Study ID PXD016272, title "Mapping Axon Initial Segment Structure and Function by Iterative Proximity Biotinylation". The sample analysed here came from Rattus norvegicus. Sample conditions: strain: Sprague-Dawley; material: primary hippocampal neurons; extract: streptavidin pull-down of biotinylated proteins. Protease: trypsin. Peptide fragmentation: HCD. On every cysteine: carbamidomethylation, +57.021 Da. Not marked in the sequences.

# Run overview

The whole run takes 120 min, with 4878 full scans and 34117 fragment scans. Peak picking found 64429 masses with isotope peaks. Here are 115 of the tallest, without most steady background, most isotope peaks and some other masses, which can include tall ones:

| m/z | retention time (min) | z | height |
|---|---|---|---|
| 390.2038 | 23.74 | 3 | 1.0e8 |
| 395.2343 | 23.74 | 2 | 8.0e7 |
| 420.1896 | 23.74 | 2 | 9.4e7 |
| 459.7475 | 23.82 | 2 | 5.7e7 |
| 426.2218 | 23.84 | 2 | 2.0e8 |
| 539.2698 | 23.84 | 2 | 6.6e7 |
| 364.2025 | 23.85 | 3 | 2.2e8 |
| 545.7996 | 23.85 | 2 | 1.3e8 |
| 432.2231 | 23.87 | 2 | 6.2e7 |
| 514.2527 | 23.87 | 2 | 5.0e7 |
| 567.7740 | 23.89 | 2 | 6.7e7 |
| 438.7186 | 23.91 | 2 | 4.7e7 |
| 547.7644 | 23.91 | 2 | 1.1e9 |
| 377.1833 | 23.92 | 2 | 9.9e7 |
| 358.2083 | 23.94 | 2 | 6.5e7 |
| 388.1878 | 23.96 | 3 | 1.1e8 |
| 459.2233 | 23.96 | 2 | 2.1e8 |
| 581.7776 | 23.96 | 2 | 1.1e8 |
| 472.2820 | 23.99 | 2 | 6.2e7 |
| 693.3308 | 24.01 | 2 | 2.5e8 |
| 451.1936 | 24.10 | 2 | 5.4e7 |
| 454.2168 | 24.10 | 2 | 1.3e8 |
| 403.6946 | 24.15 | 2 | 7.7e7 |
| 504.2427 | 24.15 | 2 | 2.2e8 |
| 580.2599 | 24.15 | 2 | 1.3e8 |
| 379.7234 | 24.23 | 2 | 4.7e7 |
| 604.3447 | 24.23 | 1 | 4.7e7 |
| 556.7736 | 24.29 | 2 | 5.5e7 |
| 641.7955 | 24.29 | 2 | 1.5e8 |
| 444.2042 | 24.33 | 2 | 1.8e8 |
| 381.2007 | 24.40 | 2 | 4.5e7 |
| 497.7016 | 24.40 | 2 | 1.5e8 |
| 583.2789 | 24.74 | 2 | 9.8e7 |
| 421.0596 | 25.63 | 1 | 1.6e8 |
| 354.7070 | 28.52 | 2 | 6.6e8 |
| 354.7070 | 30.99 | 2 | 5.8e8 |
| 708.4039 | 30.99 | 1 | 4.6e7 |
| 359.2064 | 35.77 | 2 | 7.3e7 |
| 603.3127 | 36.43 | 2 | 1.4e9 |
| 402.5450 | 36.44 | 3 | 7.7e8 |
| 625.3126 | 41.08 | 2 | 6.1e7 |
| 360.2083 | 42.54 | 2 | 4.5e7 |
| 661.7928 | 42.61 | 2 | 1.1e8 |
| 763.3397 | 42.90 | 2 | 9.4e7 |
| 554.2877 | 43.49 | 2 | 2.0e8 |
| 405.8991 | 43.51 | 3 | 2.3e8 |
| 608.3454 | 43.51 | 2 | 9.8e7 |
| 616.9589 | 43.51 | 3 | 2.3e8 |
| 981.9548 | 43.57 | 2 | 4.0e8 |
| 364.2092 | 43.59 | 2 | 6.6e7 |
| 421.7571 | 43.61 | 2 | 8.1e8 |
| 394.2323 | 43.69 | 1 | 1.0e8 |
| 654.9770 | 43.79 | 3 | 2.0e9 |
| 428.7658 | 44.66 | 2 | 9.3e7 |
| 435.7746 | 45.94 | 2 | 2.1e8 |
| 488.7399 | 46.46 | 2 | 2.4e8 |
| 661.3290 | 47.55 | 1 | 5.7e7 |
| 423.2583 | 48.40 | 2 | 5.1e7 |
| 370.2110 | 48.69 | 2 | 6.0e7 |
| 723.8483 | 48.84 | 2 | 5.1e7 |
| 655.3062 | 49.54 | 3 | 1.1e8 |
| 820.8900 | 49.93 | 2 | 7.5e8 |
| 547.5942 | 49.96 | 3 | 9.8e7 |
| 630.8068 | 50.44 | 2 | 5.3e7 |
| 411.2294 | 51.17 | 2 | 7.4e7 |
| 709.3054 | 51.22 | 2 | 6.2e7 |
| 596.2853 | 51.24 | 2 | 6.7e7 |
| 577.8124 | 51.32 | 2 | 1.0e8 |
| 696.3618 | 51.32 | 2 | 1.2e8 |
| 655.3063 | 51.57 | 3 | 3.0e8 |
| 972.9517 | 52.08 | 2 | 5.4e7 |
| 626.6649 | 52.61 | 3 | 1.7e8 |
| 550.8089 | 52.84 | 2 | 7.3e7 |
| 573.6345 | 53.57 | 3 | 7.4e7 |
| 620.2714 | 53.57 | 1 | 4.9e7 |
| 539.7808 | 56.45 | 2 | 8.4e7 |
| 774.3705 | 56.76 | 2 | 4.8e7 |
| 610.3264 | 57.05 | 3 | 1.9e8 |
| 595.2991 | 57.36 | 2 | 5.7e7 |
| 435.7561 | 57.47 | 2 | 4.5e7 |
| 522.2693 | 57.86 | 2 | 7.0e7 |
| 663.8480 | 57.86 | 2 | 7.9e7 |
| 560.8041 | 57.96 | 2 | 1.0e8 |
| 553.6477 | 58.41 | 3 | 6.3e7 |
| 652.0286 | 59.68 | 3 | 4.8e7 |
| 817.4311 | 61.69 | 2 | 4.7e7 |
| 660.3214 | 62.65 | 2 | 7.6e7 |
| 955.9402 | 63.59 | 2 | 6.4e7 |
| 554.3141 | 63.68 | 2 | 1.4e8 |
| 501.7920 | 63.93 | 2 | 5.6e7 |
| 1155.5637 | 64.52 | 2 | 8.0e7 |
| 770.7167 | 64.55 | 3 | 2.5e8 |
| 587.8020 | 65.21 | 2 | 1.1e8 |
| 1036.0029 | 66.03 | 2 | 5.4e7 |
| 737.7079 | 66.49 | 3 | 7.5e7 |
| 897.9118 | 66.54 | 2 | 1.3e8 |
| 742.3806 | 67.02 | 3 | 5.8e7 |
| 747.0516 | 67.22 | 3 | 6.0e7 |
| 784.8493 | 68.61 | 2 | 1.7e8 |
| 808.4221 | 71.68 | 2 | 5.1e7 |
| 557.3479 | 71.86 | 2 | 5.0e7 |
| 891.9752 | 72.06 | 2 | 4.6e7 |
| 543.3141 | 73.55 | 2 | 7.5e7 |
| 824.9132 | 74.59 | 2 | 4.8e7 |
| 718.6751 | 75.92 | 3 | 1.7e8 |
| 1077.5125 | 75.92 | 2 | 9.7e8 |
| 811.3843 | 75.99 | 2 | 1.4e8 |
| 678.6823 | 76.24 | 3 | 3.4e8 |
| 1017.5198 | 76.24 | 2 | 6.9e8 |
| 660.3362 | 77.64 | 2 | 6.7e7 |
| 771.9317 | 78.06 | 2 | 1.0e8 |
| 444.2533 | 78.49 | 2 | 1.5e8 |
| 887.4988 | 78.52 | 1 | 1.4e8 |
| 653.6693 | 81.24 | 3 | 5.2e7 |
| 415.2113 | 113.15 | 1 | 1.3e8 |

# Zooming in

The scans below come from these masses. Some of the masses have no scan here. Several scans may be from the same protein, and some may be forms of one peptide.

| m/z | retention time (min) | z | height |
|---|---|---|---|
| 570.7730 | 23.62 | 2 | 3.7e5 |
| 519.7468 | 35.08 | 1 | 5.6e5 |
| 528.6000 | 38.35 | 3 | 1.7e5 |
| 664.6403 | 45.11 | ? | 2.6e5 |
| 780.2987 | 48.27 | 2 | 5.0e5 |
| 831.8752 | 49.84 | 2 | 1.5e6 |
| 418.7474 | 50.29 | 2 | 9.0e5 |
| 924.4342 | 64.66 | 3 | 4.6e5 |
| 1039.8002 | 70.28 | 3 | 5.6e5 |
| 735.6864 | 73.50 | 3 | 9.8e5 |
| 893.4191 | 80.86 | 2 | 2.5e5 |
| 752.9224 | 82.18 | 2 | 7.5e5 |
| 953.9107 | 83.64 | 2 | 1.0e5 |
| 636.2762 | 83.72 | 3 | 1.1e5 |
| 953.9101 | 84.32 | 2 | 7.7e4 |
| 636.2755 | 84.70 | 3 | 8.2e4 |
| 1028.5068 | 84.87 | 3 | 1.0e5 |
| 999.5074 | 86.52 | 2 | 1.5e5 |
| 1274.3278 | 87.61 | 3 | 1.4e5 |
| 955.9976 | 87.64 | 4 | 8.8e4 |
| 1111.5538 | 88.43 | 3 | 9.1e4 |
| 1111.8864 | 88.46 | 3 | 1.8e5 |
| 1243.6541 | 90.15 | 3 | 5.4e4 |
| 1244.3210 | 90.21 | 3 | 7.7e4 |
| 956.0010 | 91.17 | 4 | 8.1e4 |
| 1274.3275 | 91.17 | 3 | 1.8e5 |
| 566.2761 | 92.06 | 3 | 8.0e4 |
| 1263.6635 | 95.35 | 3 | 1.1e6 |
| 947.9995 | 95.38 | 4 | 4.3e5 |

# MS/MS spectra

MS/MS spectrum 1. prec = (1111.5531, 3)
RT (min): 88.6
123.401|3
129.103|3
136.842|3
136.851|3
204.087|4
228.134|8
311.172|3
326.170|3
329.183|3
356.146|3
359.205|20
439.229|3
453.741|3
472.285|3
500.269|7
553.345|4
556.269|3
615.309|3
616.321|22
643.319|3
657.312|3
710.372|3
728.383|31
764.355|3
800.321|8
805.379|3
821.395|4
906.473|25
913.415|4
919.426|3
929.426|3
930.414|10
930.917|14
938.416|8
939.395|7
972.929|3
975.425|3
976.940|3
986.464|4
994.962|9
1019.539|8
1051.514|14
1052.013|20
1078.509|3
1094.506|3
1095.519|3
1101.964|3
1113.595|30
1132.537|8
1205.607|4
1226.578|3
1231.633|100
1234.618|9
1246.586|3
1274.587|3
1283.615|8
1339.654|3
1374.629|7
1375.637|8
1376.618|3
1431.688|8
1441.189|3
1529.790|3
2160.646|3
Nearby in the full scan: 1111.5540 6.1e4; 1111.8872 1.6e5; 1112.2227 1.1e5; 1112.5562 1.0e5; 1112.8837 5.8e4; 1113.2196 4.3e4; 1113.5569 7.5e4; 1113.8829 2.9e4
Peak labels: 1231.633 -> y11, 728.383 -> b6, 906.473 -> y8, 616.321 -> y11^2+, 359.205 -> y3, 1052.013 -> b18^2+ 13C, 1051.514 -> b18^2+, 994.962 -> b17^2+, 1019.539 -> y9, 1283.615 -> b11, 228.134 -> y4-NH3^2+, 500.269 -> int. KEEI, 986.464 -> b17-NH3^2+, 326.170 -> int. IPD, 615.309 -> b5, 1529.790 -> y14, 710.372 -> b6-H2O, 453.741 -> y8^2+, 356.146 -> int. PEE, 764.355 -> b13^2+, 929.426 -> b16-NH3^2+, 472.285 -> y4
Best candidate: VEKEEIPEESIEDIYANIPDLPSSYIPSR, probability 90%
Protein: Palmdelphin (Palmd, Q4KM62)

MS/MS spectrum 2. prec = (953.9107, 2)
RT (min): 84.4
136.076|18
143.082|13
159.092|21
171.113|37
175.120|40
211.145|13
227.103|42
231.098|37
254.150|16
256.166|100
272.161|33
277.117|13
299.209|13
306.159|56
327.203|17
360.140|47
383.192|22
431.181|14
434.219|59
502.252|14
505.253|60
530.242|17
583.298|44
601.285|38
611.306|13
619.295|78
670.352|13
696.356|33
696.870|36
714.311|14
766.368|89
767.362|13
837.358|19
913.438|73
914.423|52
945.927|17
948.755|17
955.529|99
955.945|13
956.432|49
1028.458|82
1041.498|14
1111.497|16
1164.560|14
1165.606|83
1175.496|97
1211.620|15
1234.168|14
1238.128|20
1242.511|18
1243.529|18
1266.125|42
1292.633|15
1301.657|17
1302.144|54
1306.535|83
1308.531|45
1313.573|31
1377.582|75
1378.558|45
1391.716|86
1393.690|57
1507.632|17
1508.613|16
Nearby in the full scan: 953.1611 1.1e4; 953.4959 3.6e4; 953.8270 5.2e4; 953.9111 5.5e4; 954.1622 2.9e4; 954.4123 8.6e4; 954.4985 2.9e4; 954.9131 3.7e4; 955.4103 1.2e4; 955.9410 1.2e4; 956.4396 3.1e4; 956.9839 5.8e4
Peak labels: 1175.496 -> y9, 766.368 -> y6, 1306.535 -> y10, 1028.458 -> y8, 619.295 -> y5, 1377.582 -> y11, 913.438 -> y7, 505.253 -> y4, 434.219 -> y3, 306.159 -> y2, 360.140 -> int. TEE, 175.120 -> y1, 601.285 -> b6, 231.098 -> int. TE, 171.113 -> b2, 272.161 -> b3, 1313.573 -> y11-CH4SO, 383.192 -> b4-H2O, 530.242 -> b5, 1111.497 -> y9-CH4SO, 254.150 -> b3-H2O, 502.252 -> a5, 714.311 -> b7-H2O, 431.181 -> int. TEEA
Best candidate: GITEEAMM[Oxidation]DFFNAQMR, probability 99%
Protein: Splicing factor U2AF subunit (U2af2, F2Z3T9)

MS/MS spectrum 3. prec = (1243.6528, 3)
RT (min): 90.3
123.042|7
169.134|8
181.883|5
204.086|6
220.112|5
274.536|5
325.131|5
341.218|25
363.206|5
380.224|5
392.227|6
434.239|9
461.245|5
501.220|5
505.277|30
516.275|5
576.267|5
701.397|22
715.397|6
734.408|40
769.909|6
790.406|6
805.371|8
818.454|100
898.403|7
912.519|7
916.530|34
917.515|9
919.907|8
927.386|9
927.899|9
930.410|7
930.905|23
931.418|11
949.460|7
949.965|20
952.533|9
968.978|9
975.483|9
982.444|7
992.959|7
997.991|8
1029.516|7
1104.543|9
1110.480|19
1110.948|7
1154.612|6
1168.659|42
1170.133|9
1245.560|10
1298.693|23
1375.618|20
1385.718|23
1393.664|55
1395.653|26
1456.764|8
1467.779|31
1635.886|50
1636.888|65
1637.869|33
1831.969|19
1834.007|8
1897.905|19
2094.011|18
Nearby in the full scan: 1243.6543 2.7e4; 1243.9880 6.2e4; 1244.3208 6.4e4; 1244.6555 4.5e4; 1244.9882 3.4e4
Peak labels: 818.454 -> y17^2+, 1636.888 -> y17 13C, 1393.664 -> b12, 1635.886 -> y17, 1168.659 -> y25^2+, 734.408 -> y15^2+, 916.530 -> y19^2+, 1467.779 -> y15, 505.277 -> int. PPPAAA, 341.218 -> y3, 1897.905 -> b18, 1104.543 -> b9, 434.239 -> int. PPPAA, 805.371 -> b7, 997.991 -> b19^2+, 949.460 -> b18^2+
Best candidate: KGEDLDFWLSTTPPPAAAPVPAPSTEGLAASIVTPPK, probability 60%
Protein: AP-3 complex subunit delta-1 (Ap3d1, F7F0K5), if the peptide is right

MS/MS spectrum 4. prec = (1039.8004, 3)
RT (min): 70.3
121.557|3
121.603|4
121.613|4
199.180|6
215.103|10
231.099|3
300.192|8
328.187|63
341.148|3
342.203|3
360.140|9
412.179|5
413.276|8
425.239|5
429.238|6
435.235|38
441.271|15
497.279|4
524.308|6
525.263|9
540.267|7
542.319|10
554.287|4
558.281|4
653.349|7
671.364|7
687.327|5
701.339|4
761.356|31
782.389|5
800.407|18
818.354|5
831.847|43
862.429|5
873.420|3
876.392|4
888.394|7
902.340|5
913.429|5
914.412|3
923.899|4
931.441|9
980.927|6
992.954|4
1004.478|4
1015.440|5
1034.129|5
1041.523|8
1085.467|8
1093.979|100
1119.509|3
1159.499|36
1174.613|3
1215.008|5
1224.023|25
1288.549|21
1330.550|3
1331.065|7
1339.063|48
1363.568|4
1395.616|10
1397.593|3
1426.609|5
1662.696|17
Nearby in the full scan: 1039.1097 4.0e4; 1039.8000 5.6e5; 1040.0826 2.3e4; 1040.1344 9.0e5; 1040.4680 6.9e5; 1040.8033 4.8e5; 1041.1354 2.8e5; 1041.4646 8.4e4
Peak labels: 1093.979 -> y19^2+, 328.187 -> b3, 1339.063 -> y23^2+, 831.847 -> y14^2+, 435.235 -> y3, 1159.499 -> y20^2+, 761.356 -> y6, 1224.023 -> y21^2+, 1288.549 -> y22^2+, 800.407 -> b7, 1662.696 -> y14, 441.271 -> b4, 1395.616 -> y24^2+, 542.319 -> b5, 215.103 -> b2, 931.441 -> b8, 360.140 -> int. TEE, 1085.467 -> y19-NH3^2+, 413.276 -> a4, 300.192 -> a3, 671.364 -> b6, 653.349 -> b6-H2O, 888.394 -> y15^2+, 524.308 -> b5-H2O, 980.927 -> y17^2+, 913.429 -> b8-H2O, 1034.129 -> prec-NH3^3+, 782.389 -> b7-H2O, 1215.008 -> y21-H2O^2+, 1004.478 -> y8, 923.899 -> y16^2+, 876.392 -> y7, 1363.568 -> y11, 342.203 -> int. DII, 1119.509 -> y9, 1330.550 -> y23-NH3^2+, 341.148 -> int. PEN, 231.099 -> int. TE
Best candidate: VDIITEEMPENALPSDEDDKDPNDPYR, probability 99%
Protein: AP-3 complex subunit delta-1 (Ap3d1, F7F0K5)

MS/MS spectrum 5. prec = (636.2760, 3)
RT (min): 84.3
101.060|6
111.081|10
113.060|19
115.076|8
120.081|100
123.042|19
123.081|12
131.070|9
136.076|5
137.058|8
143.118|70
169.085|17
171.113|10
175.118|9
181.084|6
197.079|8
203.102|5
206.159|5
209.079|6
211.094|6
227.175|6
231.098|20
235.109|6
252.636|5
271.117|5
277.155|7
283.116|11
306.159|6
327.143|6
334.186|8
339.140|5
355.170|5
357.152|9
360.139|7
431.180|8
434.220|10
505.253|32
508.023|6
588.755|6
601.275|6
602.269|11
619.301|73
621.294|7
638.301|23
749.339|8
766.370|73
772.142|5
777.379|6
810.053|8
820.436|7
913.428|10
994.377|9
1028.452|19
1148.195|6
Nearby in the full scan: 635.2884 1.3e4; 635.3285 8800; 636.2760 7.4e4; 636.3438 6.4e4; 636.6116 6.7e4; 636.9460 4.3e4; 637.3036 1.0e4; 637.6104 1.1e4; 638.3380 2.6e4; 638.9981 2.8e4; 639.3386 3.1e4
Same neutral mass as scan 2, in a different charge state and at about the same time. The peaks in common include that scan's y1, y2, y3, y4, y5, y6, y7 and y8.
Peak labels: 120.081 -> immonium F, 619.301 -> y5, 766.370 -> y6, 143.118 -> a2, 505.253 -> y4, 231.098 -> int. TE, 1028.452 -> y8, 602.269 -> y5-NH3, 913.428 -> y7, 171.113 -> b2, 434.220 -> y3, 994.377 -> b9, 175.118 -> y1, 749.339 -> y6-NH3, 360.139 -> int. TEE, 306.159 -> y2, 601.275 -> b6, 203.102 -> int. TE-CO
Best candidate: GITEEAMM[Oxidation]DFFNAQMR, probability 55%; alternatively GITEEAM[Oxidation]MDFFNAQMR, probability 45%
Localization is not certain.
Protein: Splicing factor U2AF subunit (U2af2, F2Z3T9)

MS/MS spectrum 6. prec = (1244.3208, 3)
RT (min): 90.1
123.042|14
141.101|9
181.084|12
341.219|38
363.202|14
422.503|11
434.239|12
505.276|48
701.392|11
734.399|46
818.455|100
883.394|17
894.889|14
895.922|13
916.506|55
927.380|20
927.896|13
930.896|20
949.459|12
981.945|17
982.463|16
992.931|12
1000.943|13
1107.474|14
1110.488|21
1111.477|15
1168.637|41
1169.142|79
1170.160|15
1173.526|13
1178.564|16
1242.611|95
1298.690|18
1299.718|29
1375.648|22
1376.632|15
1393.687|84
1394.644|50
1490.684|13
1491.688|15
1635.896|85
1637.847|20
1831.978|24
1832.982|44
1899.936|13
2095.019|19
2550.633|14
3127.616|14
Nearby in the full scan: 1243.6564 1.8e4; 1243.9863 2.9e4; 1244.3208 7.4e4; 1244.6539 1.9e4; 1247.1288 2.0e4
Peak labels: 818.455 -> y17^2+, 1635.896 -> y17, 1393.687 -> b12, 1169.142 -> y25^2+ 13C, 916.506 -> y19^2+, 505.276 -> int. PPPAAA, 734.399 -> y15^2+, 1168.637 -> y25^2+, 341.219 -> y3, 1375.648 -> b12-H2O, 1376.632 -> b12-NH3, 363.202 -> int. PPPA, 949.459 -> b18^2+, 434.239 -> int. PPPAA
Best candidate: KGEDLDFWLSTTPPPAAAPVPAPSTEGLAASIVTPPK at M+2, probability 60%
Protein: AP-3 complex subunit delta-1 (Ap3d1, F7F0K5), if the peptide is right

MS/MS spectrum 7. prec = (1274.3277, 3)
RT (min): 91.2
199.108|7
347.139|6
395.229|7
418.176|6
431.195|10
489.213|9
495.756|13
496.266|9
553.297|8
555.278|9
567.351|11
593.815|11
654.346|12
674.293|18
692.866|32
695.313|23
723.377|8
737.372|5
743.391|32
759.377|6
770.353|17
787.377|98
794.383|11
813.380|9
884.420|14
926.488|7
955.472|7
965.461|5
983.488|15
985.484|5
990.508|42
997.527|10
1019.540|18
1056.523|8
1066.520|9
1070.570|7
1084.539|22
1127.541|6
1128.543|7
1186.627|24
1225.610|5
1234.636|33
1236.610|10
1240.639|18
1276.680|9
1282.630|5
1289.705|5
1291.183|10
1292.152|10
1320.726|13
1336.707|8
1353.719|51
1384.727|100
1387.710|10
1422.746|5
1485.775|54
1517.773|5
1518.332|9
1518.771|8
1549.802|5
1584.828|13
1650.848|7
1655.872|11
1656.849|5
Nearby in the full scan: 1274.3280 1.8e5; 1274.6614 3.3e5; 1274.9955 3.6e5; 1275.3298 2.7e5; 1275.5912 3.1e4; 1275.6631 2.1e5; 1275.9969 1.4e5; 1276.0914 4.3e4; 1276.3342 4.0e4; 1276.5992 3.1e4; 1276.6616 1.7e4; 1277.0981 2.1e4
Peak labels: 1384.727 -> y13, 787.377 -> b8, 1485.775 -> y14, 1353.719 -> b14, 990.508 -> y9, 1234.636 -> y24^2+, 743.391 -> y14^2+, 692.866 -> y13^2+, 1186.627 -> y11, 695.313 -> y6, 1240.639 -> b13, 674.293 -> b7, 1019.540 -> y20^2+, 770.353 -> b8-NH3, 495.756 -> y9^2+, 1320.726 -> y13-CH4SO, 1584.828 -> y15, 794.383 -> y7, 593.815 -> y11^2+, 567.351 -> int. PATALL, 1655.872 -> y16, 1291.183 -> y25^2+, 431.195 -> int. PTMT, 489.213 -> b5, 723.377 -> b8-CH4SO, 553.297 -> int. PDGLAV, 1336.707 -> b14-NH3, 1056.523 -> b11, 199.108 -> int. PT, 955.472 -> b10, 395.229 -> int. PTPV, 1128.543 -> b12 13C, 1127.541 -> b12, 418.176 -> b4, 347.139 -> b3
Best candidate: AM[Oxidation]QAAGQIPATALLPTMTPDGLAVTPTPVPVVGSQM[Oxidation]TR, probability 99%
Protein: Splicing factor U2AF subunit (U2af2, F2Z3T9)

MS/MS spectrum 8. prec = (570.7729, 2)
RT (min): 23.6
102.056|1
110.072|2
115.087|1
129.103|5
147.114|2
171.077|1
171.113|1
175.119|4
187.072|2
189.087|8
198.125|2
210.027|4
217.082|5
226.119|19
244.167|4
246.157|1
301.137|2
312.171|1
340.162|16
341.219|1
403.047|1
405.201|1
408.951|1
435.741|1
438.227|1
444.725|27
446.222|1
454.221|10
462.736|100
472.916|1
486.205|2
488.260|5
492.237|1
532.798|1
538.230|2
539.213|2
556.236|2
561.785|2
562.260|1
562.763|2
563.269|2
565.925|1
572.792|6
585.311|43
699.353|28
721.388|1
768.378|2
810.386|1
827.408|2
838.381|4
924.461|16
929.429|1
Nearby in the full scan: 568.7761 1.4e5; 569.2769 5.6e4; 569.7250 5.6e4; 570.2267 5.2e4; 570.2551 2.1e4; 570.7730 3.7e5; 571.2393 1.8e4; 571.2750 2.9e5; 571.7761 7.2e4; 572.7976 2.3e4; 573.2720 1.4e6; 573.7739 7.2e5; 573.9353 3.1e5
Peak labels: 462.736 -> y10^2+, 585.311 -> y7, 699.353 -> y8, 226.119 -> int. PQ, 340.162 -> int. PQN, 924.461 -> y10, 454.221 -> y10-NH3^2+, 189.087 -> a2, 217.082 -> b2, 488.260 -> y6, 838.381 -> b9, 175.119 -> y1, 827.408 -> y9, 198.125 -> int. PQ-CO, 556.236 -> b5, 563.269 -> prec-NH3^2+ 13C2, 539.213 -> b5-NH3, 562.763 -> prec-NH3^2+ 13C, 538.230 -> b5-H2O, 810.386 -> y9-NH3, 562.260 -> prec-NH3^2+, 102.056 -> immonium E
Best candidate: SEPQNPGGAAGR, probability 99%
Protein: a variant or close relative of small monomeric GTPase (Rab5c, F7ERX6)

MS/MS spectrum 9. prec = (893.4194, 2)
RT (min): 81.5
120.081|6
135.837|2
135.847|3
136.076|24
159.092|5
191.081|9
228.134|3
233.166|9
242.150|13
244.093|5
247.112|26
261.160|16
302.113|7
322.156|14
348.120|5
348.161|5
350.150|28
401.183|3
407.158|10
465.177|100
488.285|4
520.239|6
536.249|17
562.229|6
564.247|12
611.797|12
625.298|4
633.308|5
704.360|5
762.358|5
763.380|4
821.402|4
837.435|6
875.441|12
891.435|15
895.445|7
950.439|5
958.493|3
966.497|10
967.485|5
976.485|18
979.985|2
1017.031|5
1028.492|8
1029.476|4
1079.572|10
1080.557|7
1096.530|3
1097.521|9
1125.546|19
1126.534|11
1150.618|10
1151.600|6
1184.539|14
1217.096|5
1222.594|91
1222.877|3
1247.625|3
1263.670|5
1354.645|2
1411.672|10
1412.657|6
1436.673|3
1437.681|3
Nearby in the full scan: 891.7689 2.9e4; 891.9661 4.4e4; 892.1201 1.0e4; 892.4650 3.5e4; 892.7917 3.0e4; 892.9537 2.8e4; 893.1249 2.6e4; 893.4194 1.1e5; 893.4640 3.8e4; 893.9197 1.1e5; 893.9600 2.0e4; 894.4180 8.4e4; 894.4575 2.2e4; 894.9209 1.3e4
Peak labels: 465.177 -> b3, 1222.594 -> y11, 350.150 -> b2, 247.112 -> y2, 136.076 -> immonium Y, 1125.546 -> y10, 536.249 -> a4, 322.156 -> a2, 564.247 -> b4, 611.797 -> y11^2+, 1028.492 -> y9, 302.113 -> int. WD, 120.081 -> immonium F, 348.161 -> y3, 159.092 -> immonium W, 625.298 -> int. PPPGFE, 1437.681 -> y13 13C, 401.183 -> int. WDV, 1436.673 -> y13
Best candidate: YWDVPPPGFEHITPM, probability 99%
Protein: Splicing factor U2AF subunit (U2af2, F2Z3T9)

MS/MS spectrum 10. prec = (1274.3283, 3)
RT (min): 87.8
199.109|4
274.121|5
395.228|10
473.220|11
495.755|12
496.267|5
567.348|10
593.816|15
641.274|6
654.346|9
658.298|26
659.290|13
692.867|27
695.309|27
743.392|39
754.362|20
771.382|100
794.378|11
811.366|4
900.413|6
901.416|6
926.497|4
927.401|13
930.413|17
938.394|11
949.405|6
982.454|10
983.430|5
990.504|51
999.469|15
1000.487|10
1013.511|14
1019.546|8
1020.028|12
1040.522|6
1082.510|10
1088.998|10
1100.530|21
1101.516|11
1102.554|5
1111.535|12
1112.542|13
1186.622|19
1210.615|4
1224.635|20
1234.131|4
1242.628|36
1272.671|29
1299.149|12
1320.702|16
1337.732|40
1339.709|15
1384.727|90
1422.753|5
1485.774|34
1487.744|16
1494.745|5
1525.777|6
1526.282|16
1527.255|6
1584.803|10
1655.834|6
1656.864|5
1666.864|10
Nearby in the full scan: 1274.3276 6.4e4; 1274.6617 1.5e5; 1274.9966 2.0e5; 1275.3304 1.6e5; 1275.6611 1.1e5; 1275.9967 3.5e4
The same precursor as scan 7, but 3 min earlier. A modification may sit on another residue here, which would move the fragments between the two sites. The peaks in common include that scan's y9^2+, y11, y11^2+, y13, y13^2+, y14, y14^2+ and y20^2+.
Peak labels: 771.382 -> b8, 1384.727 -> y13, 990.504 -> y9, 1337.732 -> b14, 743.392 -> y14^2+, 1242.628 -> y24^2+, 1485.774 -> y14, 695.309 -> y6, 692.867 -> y13^2+, 658.298 -> b7, 754.362 -> b8-NH3, 1224.635 -> b13, 1186.622 -> y11, 1320.702 -> b14-NH3, 593.816 -> y11^2+, 495.755 -> y9^2+, 794.378 -> y7, 473.220 -> b5, 567.348 -> int. PATALL, 395.228 -> int. PTPV, 1019.546 -> y20^2+, 641.274 -> b7-NH3, 1040.522 -> b11, 199.109 -> int. PT
Best candidate: AMQAAGQIPATALLPTM[Oxidation]TPDGLAVTPTPVPVVGSQM[Oxidation]TR, probability 90%
Protein: Splicing factor U2AF subunit (U2af2, F2Z3T9)

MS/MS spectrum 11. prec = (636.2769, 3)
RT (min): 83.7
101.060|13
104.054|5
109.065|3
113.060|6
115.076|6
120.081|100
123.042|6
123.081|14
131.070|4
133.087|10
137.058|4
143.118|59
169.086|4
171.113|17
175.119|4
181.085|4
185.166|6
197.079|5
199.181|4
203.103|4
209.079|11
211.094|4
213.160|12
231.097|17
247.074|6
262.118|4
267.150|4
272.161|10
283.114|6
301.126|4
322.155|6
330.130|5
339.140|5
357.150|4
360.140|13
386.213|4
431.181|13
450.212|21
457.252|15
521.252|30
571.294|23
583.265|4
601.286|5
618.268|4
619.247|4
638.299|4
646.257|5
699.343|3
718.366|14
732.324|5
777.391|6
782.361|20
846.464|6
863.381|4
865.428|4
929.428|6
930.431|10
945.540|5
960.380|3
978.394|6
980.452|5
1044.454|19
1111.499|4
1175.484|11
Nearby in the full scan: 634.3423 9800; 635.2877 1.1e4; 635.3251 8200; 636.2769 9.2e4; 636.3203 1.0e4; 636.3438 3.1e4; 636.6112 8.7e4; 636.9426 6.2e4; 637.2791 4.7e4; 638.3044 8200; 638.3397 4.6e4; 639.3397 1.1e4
Same neutral mass as scan 2, in a different charge state. A modification may sit on another residue here, which would move the fragments between the two sites. Shared peaks include that scan's b2, b3, b6, y1 and y9.
Peak labels: 120.081 -> immonium F, 143.118 -> a2, 521.252 -> y4, 571.294 -> y5-CH4SO, 450.212 -> y3, 782.361 -> y6, 1044.454 -> y8, 231.097 -> int. TE, 171.113 -> b2, 457.252 -> y4-CH4SO, 718.366 -> y6-CH4SO, 360.140 -> int. TEE, 431.181 -> int. TEEA, 1175.484 -> y9, 272.161 -> b3, 322.155 -> y2, 929.428 -> y7, 978.394 -> b9, 247.074 -> int. MD, 104.054 -> immonium M, 601.286 -> b6, 732.324 -> b7, 330.130 -> int. EEA, 865.428 -> y7-CH4SO, 618.268 -> y5-NH3, 1111.499 -> y9-CH4SO, 175.119 -> y1, 203.103 -> int. TE-CO, 583.265 -> b6-H2O, 386.213 -> y3-CH4SO, 262.118 -> int. FN, 960.380 -> b9-H2O
Best candidate: GITEEAMMDFFNAQM[Oxidation]R, probability 99%
Protein: Splicing factor U2AF subunit (U2af2, F2Z3T9)

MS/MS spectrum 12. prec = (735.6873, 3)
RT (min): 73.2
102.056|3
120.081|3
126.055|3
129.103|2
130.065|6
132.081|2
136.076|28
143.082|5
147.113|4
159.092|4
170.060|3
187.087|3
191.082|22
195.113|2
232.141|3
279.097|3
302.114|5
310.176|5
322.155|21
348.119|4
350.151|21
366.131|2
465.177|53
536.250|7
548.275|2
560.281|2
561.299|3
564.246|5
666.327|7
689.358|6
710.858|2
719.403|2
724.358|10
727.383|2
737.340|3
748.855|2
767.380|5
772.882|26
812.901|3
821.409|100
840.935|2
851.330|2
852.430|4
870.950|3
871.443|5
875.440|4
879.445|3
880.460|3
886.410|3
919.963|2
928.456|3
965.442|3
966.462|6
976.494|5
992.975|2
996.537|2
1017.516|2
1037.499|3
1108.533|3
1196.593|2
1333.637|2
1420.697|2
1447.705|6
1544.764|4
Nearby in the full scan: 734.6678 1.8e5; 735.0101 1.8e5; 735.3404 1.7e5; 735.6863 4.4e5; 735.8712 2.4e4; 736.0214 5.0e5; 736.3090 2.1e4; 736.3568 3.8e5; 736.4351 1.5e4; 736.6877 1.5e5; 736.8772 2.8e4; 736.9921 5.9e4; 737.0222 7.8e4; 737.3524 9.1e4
Relative to scan 9, this peptide measures about 419.22 Da heavier. Shared peaks include that scan's b2, b3 and b4. Moved by the same mass, divided by the ion's charge: scan 9's y2 to 666.327 (y5 here), y3 to 767.380 (y6 here), y9 to 1447.705 (y12 here), y10 to 1544.764 (y13 here), y11^2+ to 821.409 (y14^2+ here).
Peak labels: 821.409 -> y14^2+, 465.177 -> b3, 136.076 -> immonium Y, 772.882 -> y13^2+, 322.155 -> a2, 350.151 -> b2, 724.358 -> y12^2+, 536.250 -> a4, 666.327 -> y5, 1447.705 -> y12, 767.380 -> y6, 302.114 -> int. WD, 564.246 -> b4, 871.443 -> y15^2+ 13C, 310.176 -> y2, 159.092 -> immonium W, 147.113 -> y1, 1544.764 -> y13, 812.901 -> y14-NH3^2+, 870.950 -> y15^2+, 928.456 -> y16^2+, 880.460 -> y7, 120.081 -> immonium F, 102.056 -> immonium E, 195.113 -> int. PP, 1017.516 -> y8, 129.103 -> y1-H2O, 1333.637 -> y11-NH3
Best candidate: YWDVPPPGFEHITPMQYK, probability 99%
Protein: Splicing factor U2AF subunit (U2af2, F2Z3T9)

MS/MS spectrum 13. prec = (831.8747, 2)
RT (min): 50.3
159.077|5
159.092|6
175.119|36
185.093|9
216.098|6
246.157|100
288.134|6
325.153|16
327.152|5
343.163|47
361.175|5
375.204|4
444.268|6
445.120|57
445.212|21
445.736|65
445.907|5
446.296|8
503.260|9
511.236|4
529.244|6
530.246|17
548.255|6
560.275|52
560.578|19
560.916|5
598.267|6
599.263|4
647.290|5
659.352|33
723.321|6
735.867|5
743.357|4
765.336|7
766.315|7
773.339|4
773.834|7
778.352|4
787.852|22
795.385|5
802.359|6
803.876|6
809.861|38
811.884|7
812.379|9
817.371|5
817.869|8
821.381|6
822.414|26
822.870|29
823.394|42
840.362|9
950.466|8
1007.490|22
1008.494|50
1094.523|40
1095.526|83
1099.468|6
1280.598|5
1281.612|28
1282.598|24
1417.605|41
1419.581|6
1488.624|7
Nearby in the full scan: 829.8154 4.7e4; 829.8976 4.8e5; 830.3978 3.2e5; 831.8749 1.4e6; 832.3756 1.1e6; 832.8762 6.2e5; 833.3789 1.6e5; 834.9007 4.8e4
Peak labels: -
Best candidate: unknown

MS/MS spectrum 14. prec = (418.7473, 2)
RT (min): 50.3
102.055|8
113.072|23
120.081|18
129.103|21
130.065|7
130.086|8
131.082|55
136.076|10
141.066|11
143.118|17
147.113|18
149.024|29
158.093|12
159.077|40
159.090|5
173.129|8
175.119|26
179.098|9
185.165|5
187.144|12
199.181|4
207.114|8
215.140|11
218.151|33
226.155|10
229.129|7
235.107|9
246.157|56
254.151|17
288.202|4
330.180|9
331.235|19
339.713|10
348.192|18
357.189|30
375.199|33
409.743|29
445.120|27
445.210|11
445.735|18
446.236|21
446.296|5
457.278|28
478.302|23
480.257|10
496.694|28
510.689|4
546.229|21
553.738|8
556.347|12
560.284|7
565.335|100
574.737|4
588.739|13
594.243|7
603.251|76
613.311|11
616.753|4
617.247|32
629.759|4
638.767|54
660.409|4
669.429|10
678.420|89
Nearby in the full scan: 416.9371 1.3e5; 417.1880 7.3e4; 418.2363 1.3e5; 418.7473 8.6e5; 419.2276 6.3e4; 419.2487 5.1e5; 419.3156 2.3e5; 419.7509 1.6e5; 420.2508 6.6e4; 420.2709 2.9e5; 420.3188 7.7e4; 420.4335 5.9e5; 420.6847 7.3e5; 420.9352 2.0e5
Peak labels: 565.335 -> y5, 678.420 -> y6, 131.082 -> a2, 159.077 -> b2, 218.151 -> y2, 409.743 -> prec-H2O^2+, 478.302 -> y4, 129.103 -> y1-H2O, 331.235 -> y3, 147.113 -> y1, 348.192 -> int. LSF, 120.081 -> immonium F, 254.151 -> b3-H2O, 141.066 -> b2-H2O, 339.713 -> y6^2+, 330.180 -> int. LSF-H2O, 130.086 -> y1-NH3, 660.409 -> y6-H2O
Best candidate: GTLSFIAK, probability 99%
Protein: AP-3 complex subunit delta-1 (Ap3d1, F7F0K5)

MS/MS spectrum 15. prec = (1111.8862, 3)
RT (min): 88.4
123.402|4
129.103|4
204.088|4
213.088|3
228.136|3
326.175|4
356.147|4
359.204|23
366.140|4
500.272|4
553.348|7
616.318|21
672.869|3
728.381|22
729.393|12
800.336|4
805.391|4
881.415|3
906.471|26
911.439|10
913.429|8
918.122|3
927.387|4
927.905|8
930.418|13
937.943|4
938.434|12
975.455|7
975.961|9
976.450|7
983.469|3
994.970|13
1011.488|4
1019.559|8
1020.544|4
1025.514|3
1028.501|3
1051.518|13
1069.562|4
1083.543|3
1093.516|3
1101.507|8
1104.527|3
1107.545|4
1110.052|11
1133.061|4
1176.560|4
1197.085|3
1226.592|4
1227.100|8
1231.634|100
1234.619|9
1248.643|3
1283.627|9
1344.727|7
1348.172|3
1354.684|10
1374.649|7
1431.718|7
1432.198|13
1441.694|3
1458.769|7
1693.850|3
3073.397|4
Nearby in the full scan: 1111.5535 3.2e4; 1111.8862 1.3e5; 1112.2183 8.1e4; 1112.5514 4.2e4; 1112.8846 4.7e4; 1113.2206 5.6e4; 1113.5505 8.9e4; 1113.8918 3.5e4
Peak labels: 1231.634 -> y11, 906.471 -> y8, 359.204 -> y3, 728.381 -> b6, 616.318 -> y11^2+, 994.970 -> b17^2+, 1051.518 -> b18^2+, 1283.627 -> b11, 1019.559 -> y9, 1458.769 -> y13, 1344.727 -> y12, 500.272 -> int. KEEI, 937.943 -> b16^2+, 356.147 -> int. PEE, 672.869 -> y12^2+, 1025.514 -> y18^2+, 213.088 -> int. PD, 228.136 -> y4-NH3^2+
Best candidate: VEKEEIPEESIEDIYANIPDLPSSYIPSR at M+1, probability 90%
Protein: Palmdelphin (Palmd, Q4KM62)

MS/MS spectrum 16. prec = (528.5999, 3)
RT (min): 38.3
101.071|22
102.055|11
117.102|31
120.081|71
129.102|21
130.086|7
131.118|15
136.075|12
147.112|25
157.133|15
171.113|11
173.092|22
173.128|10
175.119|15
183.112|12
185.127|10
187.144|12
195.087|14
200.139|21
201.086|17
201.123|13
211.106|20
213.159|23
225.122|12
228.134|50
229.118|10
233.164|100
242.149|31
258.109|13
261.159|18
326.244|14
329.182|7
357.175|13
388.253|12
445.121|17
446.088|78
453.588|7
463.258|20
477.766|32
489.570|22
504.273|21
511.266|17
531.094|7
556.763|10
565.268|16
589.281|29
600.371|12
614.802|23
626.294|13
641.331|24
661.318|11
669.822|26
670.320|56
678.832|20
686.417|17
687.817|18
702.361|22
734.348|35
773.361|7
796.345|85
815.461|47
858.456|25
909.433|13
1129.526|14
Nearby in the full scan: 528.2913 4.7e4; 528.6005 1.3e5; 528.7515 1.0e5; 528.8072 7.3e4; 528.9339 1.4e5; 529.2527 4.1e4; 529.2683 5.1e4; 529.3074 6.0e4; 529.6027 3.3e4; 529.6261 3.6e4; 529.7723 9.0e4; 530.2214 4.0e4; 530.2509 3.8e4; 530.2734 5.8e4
Peak labels: 670.320 -> y11-NH3^2+, 228.134 -> b2, 734.348 -> y12-NH3^2+, 669.822 -> y11-H2O^2+, 147.112 -> y1, 641.331 -> y5, 614.802 -> y10^2+, 101.071 -> immonium Q, 504.273 -> y4, 200.139 -> a2, 129.102 -> y1-H2O, 678.832 -> y11^2+, 211.106 -> b2-NH3, 565.268 -> y9^2+, 1129.526 -> y9, 357.175 -> int. QVE, 102.055 -> immonium E, 130.086 -> y1-NH3
Best candidate: VQQVEEMVHTQQK, probability 99%
Protein: Palmdelphin (Palmd, Q4KM62)

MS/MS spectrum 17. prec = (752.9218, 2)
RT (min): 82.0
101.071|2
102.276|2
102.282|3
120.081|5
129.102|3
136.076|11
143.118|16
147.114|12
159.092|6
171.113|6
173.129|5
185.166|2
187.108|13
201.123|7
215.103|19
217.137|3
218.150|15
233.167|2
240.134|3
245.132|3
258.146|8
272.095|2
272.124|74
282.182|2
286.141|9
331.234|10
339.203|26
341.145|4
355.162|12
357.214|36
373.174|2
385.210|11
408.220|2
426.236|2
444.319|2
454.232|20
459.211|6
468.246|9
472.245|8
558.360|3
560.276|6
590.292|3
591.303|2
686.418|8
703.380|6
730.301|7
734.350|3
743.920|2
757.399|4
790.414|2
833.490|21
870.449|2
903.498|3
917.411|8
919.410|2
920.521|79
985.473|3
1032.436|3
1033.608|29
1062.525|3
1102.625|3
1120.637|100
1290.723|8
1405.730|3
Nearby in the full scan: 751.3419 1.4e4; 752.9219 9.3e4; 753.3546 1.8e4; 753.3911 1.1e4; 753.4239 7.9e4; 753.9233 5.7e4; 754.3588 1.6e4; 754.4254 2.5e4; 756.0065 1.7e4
Peak labels: 1120.637 -> y10, 920.521 -> y8, 272.124 -> b3, 357.214 -> a4, 1033.608 -> y9, 833.490 -> y7, 454.232 -> b5-H2O, 215.103 -> b2, 143.118 -> int. GI-CO, 218.150 -> y2, 187.108 -> a2, 147.114 -> y1, 385.210 -> b4, 331.234 -> y3, 286.141 -> int. DGI, 472.245 -> b5, 258.146 -> int. GIS, 686.418 -> y6, 201.123 -> y2-NH3, 703.380 -> y13^2+, 171.113 -> int. GI, 120.081 -> immonium F, 558.360 -> y5, 129.102 -> y1-H2O, 903.498 -> y8-NH3, 1102.625 -> y10-H2O, 240.134 -> int. GIS-H2O, 101.071 -> immonium Q, 444.319 -> y4, 373.174 -> int. DGIS, 743.920 -> prec-H2O^2+
Best candidate: VDGISISFQNLLAK, probability 99%
Protein: AP-3 complex subunit delta-1 (Ap3d1, F7F0K5)

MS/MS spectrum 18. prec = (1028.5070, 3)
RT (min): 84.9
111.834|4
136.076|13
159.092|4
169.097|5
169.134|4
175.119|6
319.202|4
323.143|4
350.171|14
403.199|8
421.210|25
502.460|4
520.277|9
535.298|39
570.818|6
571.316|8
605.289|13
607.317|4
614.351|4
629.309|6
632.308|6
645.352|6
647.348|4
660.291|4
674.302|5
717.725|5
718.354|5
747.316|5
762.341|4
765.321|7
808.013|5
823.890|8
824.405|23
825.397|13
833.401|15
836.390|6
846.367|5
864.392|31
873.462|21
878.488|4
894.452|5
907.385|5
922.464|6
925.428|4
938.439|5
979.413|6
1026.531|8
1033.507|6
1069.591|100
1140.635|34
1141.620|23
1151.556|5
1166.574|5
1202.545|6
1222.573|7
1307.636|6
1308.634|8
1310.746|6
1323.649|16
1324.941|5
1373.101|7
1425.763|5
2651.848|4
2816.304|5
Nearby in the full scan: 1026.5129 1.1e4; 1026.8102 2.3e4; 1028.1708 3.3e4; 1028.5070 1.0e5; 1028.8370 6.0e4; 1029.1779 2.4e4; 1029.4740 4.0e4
Peak labels: 1069.591 -> y9, 535.298 -> y9^2+, 1140.635 -> y10, 421.210 -> b4, 873.462 -> y7, 350.171 -> b3, 136.076 -> immonium Y, 520.277 -> b5, 403.199 -> b4-H2O, 571.316 -> y10^2+ 13C, 1222.573 -> b12, 175.119 -> y1, 645.352 -> y5, 570.818 -> y10^2+, 1310.746 -> y12, 922.464 -> y17-NH3^2+, 1425.763 -> y13, 169.097 -> b2-H2O, 607.317 -> b6, 647.348 -> y12-NH3^2+
Best candidate: SVYAVSSNQNTAYNGTDGLAPVEVEDLLR at M+1, probability 85%
Protein: Palmdelphin (Palmd, Q4KM62)

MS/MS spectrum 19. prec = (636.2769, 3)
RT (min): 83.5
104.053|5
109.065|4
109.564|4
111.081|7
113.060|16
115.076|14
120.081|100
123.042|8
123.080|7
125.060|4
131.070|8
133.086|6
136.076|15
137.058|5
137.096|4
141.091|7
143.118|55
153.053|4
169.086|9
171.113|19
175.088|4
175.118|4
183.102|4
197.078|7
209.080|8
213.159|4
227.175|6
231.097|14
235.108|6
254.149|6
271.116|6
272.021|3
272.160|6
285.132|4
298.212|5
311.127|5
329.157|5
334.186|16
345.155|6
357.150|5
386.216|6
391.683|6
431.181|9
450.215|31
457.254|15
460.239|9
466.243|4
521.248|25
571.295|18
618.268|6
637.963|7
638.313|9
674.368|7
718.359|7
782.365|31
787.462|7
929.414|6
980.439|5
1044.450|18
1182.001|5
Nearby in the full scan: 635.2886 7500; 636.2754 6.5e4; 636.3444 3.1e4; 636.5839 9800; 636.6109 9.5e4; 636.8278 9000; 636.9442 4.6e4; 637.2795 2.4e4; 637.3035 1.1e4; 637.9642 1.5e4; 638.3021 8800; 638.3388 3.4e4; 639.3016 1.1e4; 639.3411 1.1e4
The same precursor as scan 11 and at about the same time. Recurring here: scan 11's b2, b3, y1, y3, y4, y6, y7 and y8.
Peak labels: 120.081 -> immonium F, 143.118 -> a2, 450.215 -> y3, 782.365 -> y6, 521.248 -> y4, 171.113 -> b2, 571.295 -> y5-CH4SO, 1044.450 -> y8, 457.254 -> y4-CH4SO, 231.097 -> int. TE, 718.359 -> y6-CH4SO, 254.149 -> b3-H2O, 272.160 -> b3, 618.268 -> y5-NH3, 386.216 -> y3-CH4SO, 929.414 -> y7, 391.683 -> y6^2+, 104.053 -> immonium M, 175.118 -> y1
Best candidate: GITEEAMMDFFNAQM[Oxidation]R, probability 99%
Protein: Splicing factor U2AF subunit (U2af2, F2Z3T9)

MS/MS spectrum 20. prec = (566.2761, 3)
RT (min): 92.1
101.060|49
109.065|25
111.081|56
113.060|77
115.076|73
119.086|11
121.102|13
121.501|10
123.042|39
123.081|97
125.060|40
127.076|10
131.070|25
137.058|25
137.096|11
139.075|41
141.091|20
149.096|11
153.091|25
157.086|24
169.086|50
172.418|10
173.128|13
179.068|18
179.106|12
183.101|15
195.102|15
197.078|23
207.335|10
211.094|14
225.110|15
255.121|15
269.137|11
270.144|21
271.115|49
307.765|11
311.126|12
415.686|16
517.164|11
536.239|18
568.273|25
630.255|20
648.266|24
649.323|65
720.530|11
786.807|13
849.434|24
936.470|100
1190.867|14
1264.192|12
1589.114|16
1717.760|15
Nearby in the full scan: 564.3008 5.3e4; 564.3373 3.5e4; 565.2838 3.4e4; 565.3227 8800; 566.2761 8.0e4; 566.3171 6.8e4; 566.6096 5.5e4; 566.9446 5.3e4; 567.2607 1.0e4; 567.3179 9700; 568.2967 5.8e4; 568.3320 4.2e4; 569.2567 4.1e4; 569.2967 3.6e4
Peak labels: 936.470 -> y8, 649.323 -> y5, 849.434 -> y7, 648.266 -> b6, 630.255 -> b6-H2O, 536.239 -> y4
Best candidate: CSDATLLSSLLEEMK, probability 90%
Protein: AP-3 complex subunit delta-1 (Ap3d1, F7F0K5)

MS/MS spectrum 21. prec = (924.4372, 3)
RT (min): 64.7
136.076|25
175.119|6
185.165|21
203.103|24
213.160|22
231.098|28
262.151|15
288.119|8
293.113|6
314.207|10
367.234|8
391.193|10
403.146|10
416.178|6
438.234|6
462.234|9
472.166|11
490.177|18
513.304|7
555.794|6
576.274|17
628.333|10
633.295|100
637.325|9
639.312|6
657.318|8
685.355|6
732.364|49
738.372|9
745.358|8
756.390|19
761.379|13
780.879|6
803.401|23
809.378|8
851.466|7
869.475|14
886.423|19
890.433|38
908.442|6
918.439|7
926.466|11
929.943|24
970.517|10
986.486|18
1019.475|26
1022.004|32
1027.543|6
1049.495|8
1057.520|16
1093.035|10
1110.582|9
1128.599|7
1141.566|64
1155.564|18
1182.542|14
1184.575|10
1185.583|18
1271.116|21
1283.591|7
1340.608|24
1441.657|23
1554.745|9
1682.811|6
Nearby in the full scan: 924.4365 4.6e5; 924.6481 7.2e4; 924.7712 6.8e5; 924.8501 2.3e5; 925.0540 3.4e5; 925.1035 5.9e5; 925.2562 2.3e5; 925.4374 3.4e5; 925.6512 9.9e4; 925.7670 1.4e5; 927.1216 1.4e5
Peak labels: 1141.566 -> y21^2+, 890.433 -> y8-H2O, 1022.004 -> y18^2+, 231.098 -> b2, 203.103 -> a2, 929.943 -> y16^2+, 1271.116 -> y24^2+, 886.423 -> y15^2+, 490.177 -> b5, 986.486 -> y17^2+, 1057.520 -> y19^2+, 472.166 -> b5-H2O, 403.146 -> b4, 1093.035 -> y20^2+, 288.119 -> b3, 809.378 -> y7, 918.439 -> prec-H2O^3+, 908.442 -> y8, 438.234 -> y4
Best candidate: TEGDSPAAALSPQMHQELVQQDFSGK, probability 75%

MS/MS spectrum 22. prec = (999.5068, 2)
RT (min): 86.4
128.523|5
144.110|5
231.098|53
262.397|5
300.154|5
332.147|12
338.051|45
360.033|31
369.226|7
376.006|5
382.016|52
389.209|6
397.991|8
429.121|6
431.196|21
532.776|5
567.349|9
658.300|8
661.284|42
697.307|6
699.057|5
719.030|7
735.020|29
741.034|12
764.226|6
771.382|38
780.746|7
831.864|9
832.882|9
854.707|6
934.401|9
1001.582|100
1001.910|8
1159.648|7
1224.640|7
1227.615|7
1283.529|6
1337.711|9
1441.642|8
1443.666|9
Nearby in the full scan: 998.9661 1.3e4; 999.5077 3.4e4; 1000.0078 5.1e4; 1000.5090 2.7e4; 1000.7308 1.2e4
Compared with scan 10, the neutral mass is about 1822.96 Da lighter. Recurring here: scan 10's b7, b8, b13 and b14.
Peak labels: 231.098 -> y2, 661.284 -> y6, 771.382 -> b8, 431.196 -> int. PTMT, 332.147 -> y3, 1337.711 -> b14, 567.349 -> int. PATALL, 658.300 -> b7, 1224.640 -> b13, 1227.615 -> y12
Best candidate: AMQAAGQIPATALLPTMTPD, probability 85%
Protein: Splicing factor U2AF subunit (U2af2, F2Z3T9)

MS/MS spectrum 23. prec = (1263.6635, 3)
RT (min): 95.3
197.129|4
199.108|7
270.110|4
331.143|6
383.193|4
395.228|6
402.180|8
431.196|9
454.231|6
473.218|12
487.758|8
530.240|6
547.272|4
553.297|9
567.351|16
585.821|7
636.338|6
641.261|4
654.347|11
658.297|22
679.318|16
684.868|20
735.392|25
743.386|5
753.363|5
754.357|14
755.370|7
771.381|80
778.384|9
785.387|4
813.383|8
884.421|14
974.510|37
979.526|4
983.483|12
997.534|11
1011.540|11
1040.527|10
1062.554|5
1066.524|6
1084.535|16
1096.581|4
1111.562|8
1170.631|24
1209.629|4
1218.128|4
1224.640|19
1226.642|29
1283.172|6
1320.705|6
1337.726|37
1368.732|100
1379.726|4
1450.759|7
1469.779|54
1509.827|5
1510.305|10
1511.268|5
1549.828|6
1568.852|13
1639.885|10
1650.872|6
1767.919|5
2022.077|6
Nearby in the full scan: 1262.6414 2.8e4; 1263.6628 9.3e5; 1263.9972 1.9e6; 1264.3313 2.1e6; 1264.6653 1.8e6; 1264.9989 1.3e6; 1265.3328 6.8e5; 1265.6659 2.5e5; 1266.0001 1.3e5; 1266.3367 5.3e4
Relative to scan 10, this peptide measures about 31.99 Da lighter. Shared peaks include that scan's b5, b7, b8, b11, b13 and b14. Shifted by that mass, divided by the ion's charge: that scan's y24^2+ to 1226.642.
Peak labels: 1368.732 -> y13, 771.381 -> b8, 1469.779 -> y14, 1337.726 -> b14, 974.510 -> y9, 1226.642 -> y24^2+, 735.392 -> y14^2+, 1170.631 -> y11, 658.297 -> b7, 684.868 -> y13^2+, 1224.640 -> b13, 679.318 -> y6, 567.351 -> int. PATALL, 754.357 -> b8-NH3, 1568.852 -> y15, 473.218 -> b5, 1011.540 -> y20^2+, 1639.885 -> y16, 1040.527 -> b11, 553.297 -> int. PDGLAV, 778.384 -> y7, 431.196 -> int. PTMT, 1111.562 -> b12, 402.180 -> b4, 487.758 -> y9^2+, 585.821 -> y11^2+, 199.108 -> int. PT, 636.338 -> y12^2+, 2022.077 -> y20, 331.143 -> b3, 395.228 -> int. PTPV, 1283.172 -> y25^2+, 1320.705 -> b14-NH3, 454.231 -> int. PDGLA, 530.240 -> b6, 1767.919 -> b18, 753.363 -> b8-H2O, 743.386 -> a8, 1218.128 -> y24-NH3^2+, 383.193 -> int. PDGL, 270.110 -> int. PDG, 197.129 -> int. PV
Best candidate: AMQAAGQIPATALLPTMTPDGLAVTPTPVPVVGSQMTR, probability 99%
Protein: Splicing factor U2AF subunit (U2af2, F2Z3T9)

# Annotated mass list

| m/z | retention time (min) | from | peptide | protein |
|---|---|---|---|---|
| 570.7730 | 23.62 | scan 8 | SEPQNPGGAAGR | a variant or close relative of Rab5c |
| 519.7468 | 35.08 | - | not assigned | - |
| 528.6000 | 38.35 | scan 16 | VQQVEEMVHTQQK | Palmd |
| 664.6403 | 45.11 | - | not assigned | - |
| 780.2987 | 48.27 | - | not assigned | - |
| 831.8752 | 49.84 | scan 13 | not assigned | - |
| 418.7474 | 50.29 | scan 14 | GTLSFIAK | Ap3d1 |
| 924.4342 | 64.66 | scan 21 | TEGDSPAAALSPQMHQELVQQDFSGK (uncertain) | - |
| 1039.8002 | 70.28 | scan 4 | VDIITEEMPENALPSDEDDKDPNDPYR | Ap3d1 |
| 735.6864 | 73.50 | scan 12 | YWDVPPPGFEHITPMQYK | U2af2 |
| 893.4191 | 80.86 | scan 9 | YWDVPPPGFEHITPM | U2af2 |
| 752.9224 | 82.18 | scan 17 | VDGISISFQNLLAK | Ap3d1 |
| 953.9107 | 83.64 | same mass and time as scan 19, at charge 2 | GITEEAMMDFFNAQM[Oxidation]R | U2af2 |
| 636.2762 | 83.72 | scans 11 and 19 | GITEEAMMDFFNAQM[Oxidation]R | U2af2 |
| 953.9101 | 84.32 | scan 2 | GITEEAMM[Oxidation]DFFNAQMR | U2af2 |
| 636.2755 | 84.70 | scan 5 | GITEEAMM[Oxidation]DFFNAQMR (site uncertain) | U2af2 |
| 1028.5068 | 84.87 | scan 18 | SVYAVSSNQNTAYNGTDGLAPVEVEDLLR at M+1 | Palmd |
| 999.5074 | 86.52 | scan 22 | AMQAAGQIPATALLPTMTPD | U2af2 |
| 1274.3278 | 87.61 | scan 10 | AMQAAGQIPATALLPTM[Oxidation]TPDGLAVTPTPVPVVGSQM[Oxidation]TR | U2af2 |
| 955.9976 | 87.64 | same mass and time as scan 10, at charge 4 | AMQAAGQIPATALLPTM[Oxidation]TPDGLAVTPTPVPVVGSQM[Oxidation]TR | U2af2 |
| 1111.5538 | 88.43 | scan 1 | VEKEEIPEESIEDIYANIPDLPSSYIPSR | Palmd |
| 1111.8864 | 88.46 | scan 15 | VEKEEIPEESIEDIYANIPDLPSSYIPSR at M+1 | Palmd |
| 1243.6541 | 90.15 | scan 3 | KGEDLDFWLSTTPPPAAAPVPAPSTEGLAASIVTPPK (uncertain) | Ap3d1, if the peptide is right |
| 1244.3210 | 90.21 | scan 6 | KGEDLDFWLSTTPPPAAAPVPAPSTEGLAASIVTPPK at M+2 (uncertain) | Ap3d1, if the peptide is right |
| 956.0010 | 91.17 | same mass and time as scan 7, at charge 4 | AM[Oxidation]QAAGQIPATALLPTMTPDGLAVTPTPVPVVGSQM[Oxidation]TR | U2af2 |
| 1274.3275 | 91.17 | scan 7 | AM[Oxidation]QAAGQIPATALLPTMTPDGLAVTPTPVPVVGSQM[Oxidation]TR | U2af2 |
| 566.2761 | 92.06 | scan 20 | CSDATLLSSLLEEMK | Ap3d1 |
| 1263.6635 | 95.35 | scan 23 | AMQAAGQIPATALLPTMTPDGLAVTPTPVPVVGSQMTR | U2af2 |
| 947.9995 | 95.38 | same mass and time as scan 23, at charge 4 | AMQAAGQIPATALLPTMTPDGLAVTPTPVPVVGSQMTR | U2af2 |

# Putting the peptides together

- Scans 1, 15, 16 and 18: 3 peptides of Palmdelphin (Palmd, Q4KM62). These scans cover residues 126-154, 215-243 and 334-346 of its 551 residues.
- Scans 2, 5, 7, 9, 10, 11, 12, 19, 22 and 23: 5 peptides of Splicing factor U2AF subunit (U2af2, F2Z3T9). These scans cover residues 91-146 and 159-174 of its 475 residues.
- Scans 4, 14, 17 and 20: 4 peptides of AP-3 complex subunit delta-1 (Ap3d1, F7F0K5). These scans cover residues 770-796, 1070-1077, 1125-1138 and 1184-1198 of its 1204 residues. Scans 3 and 6 may belong here too.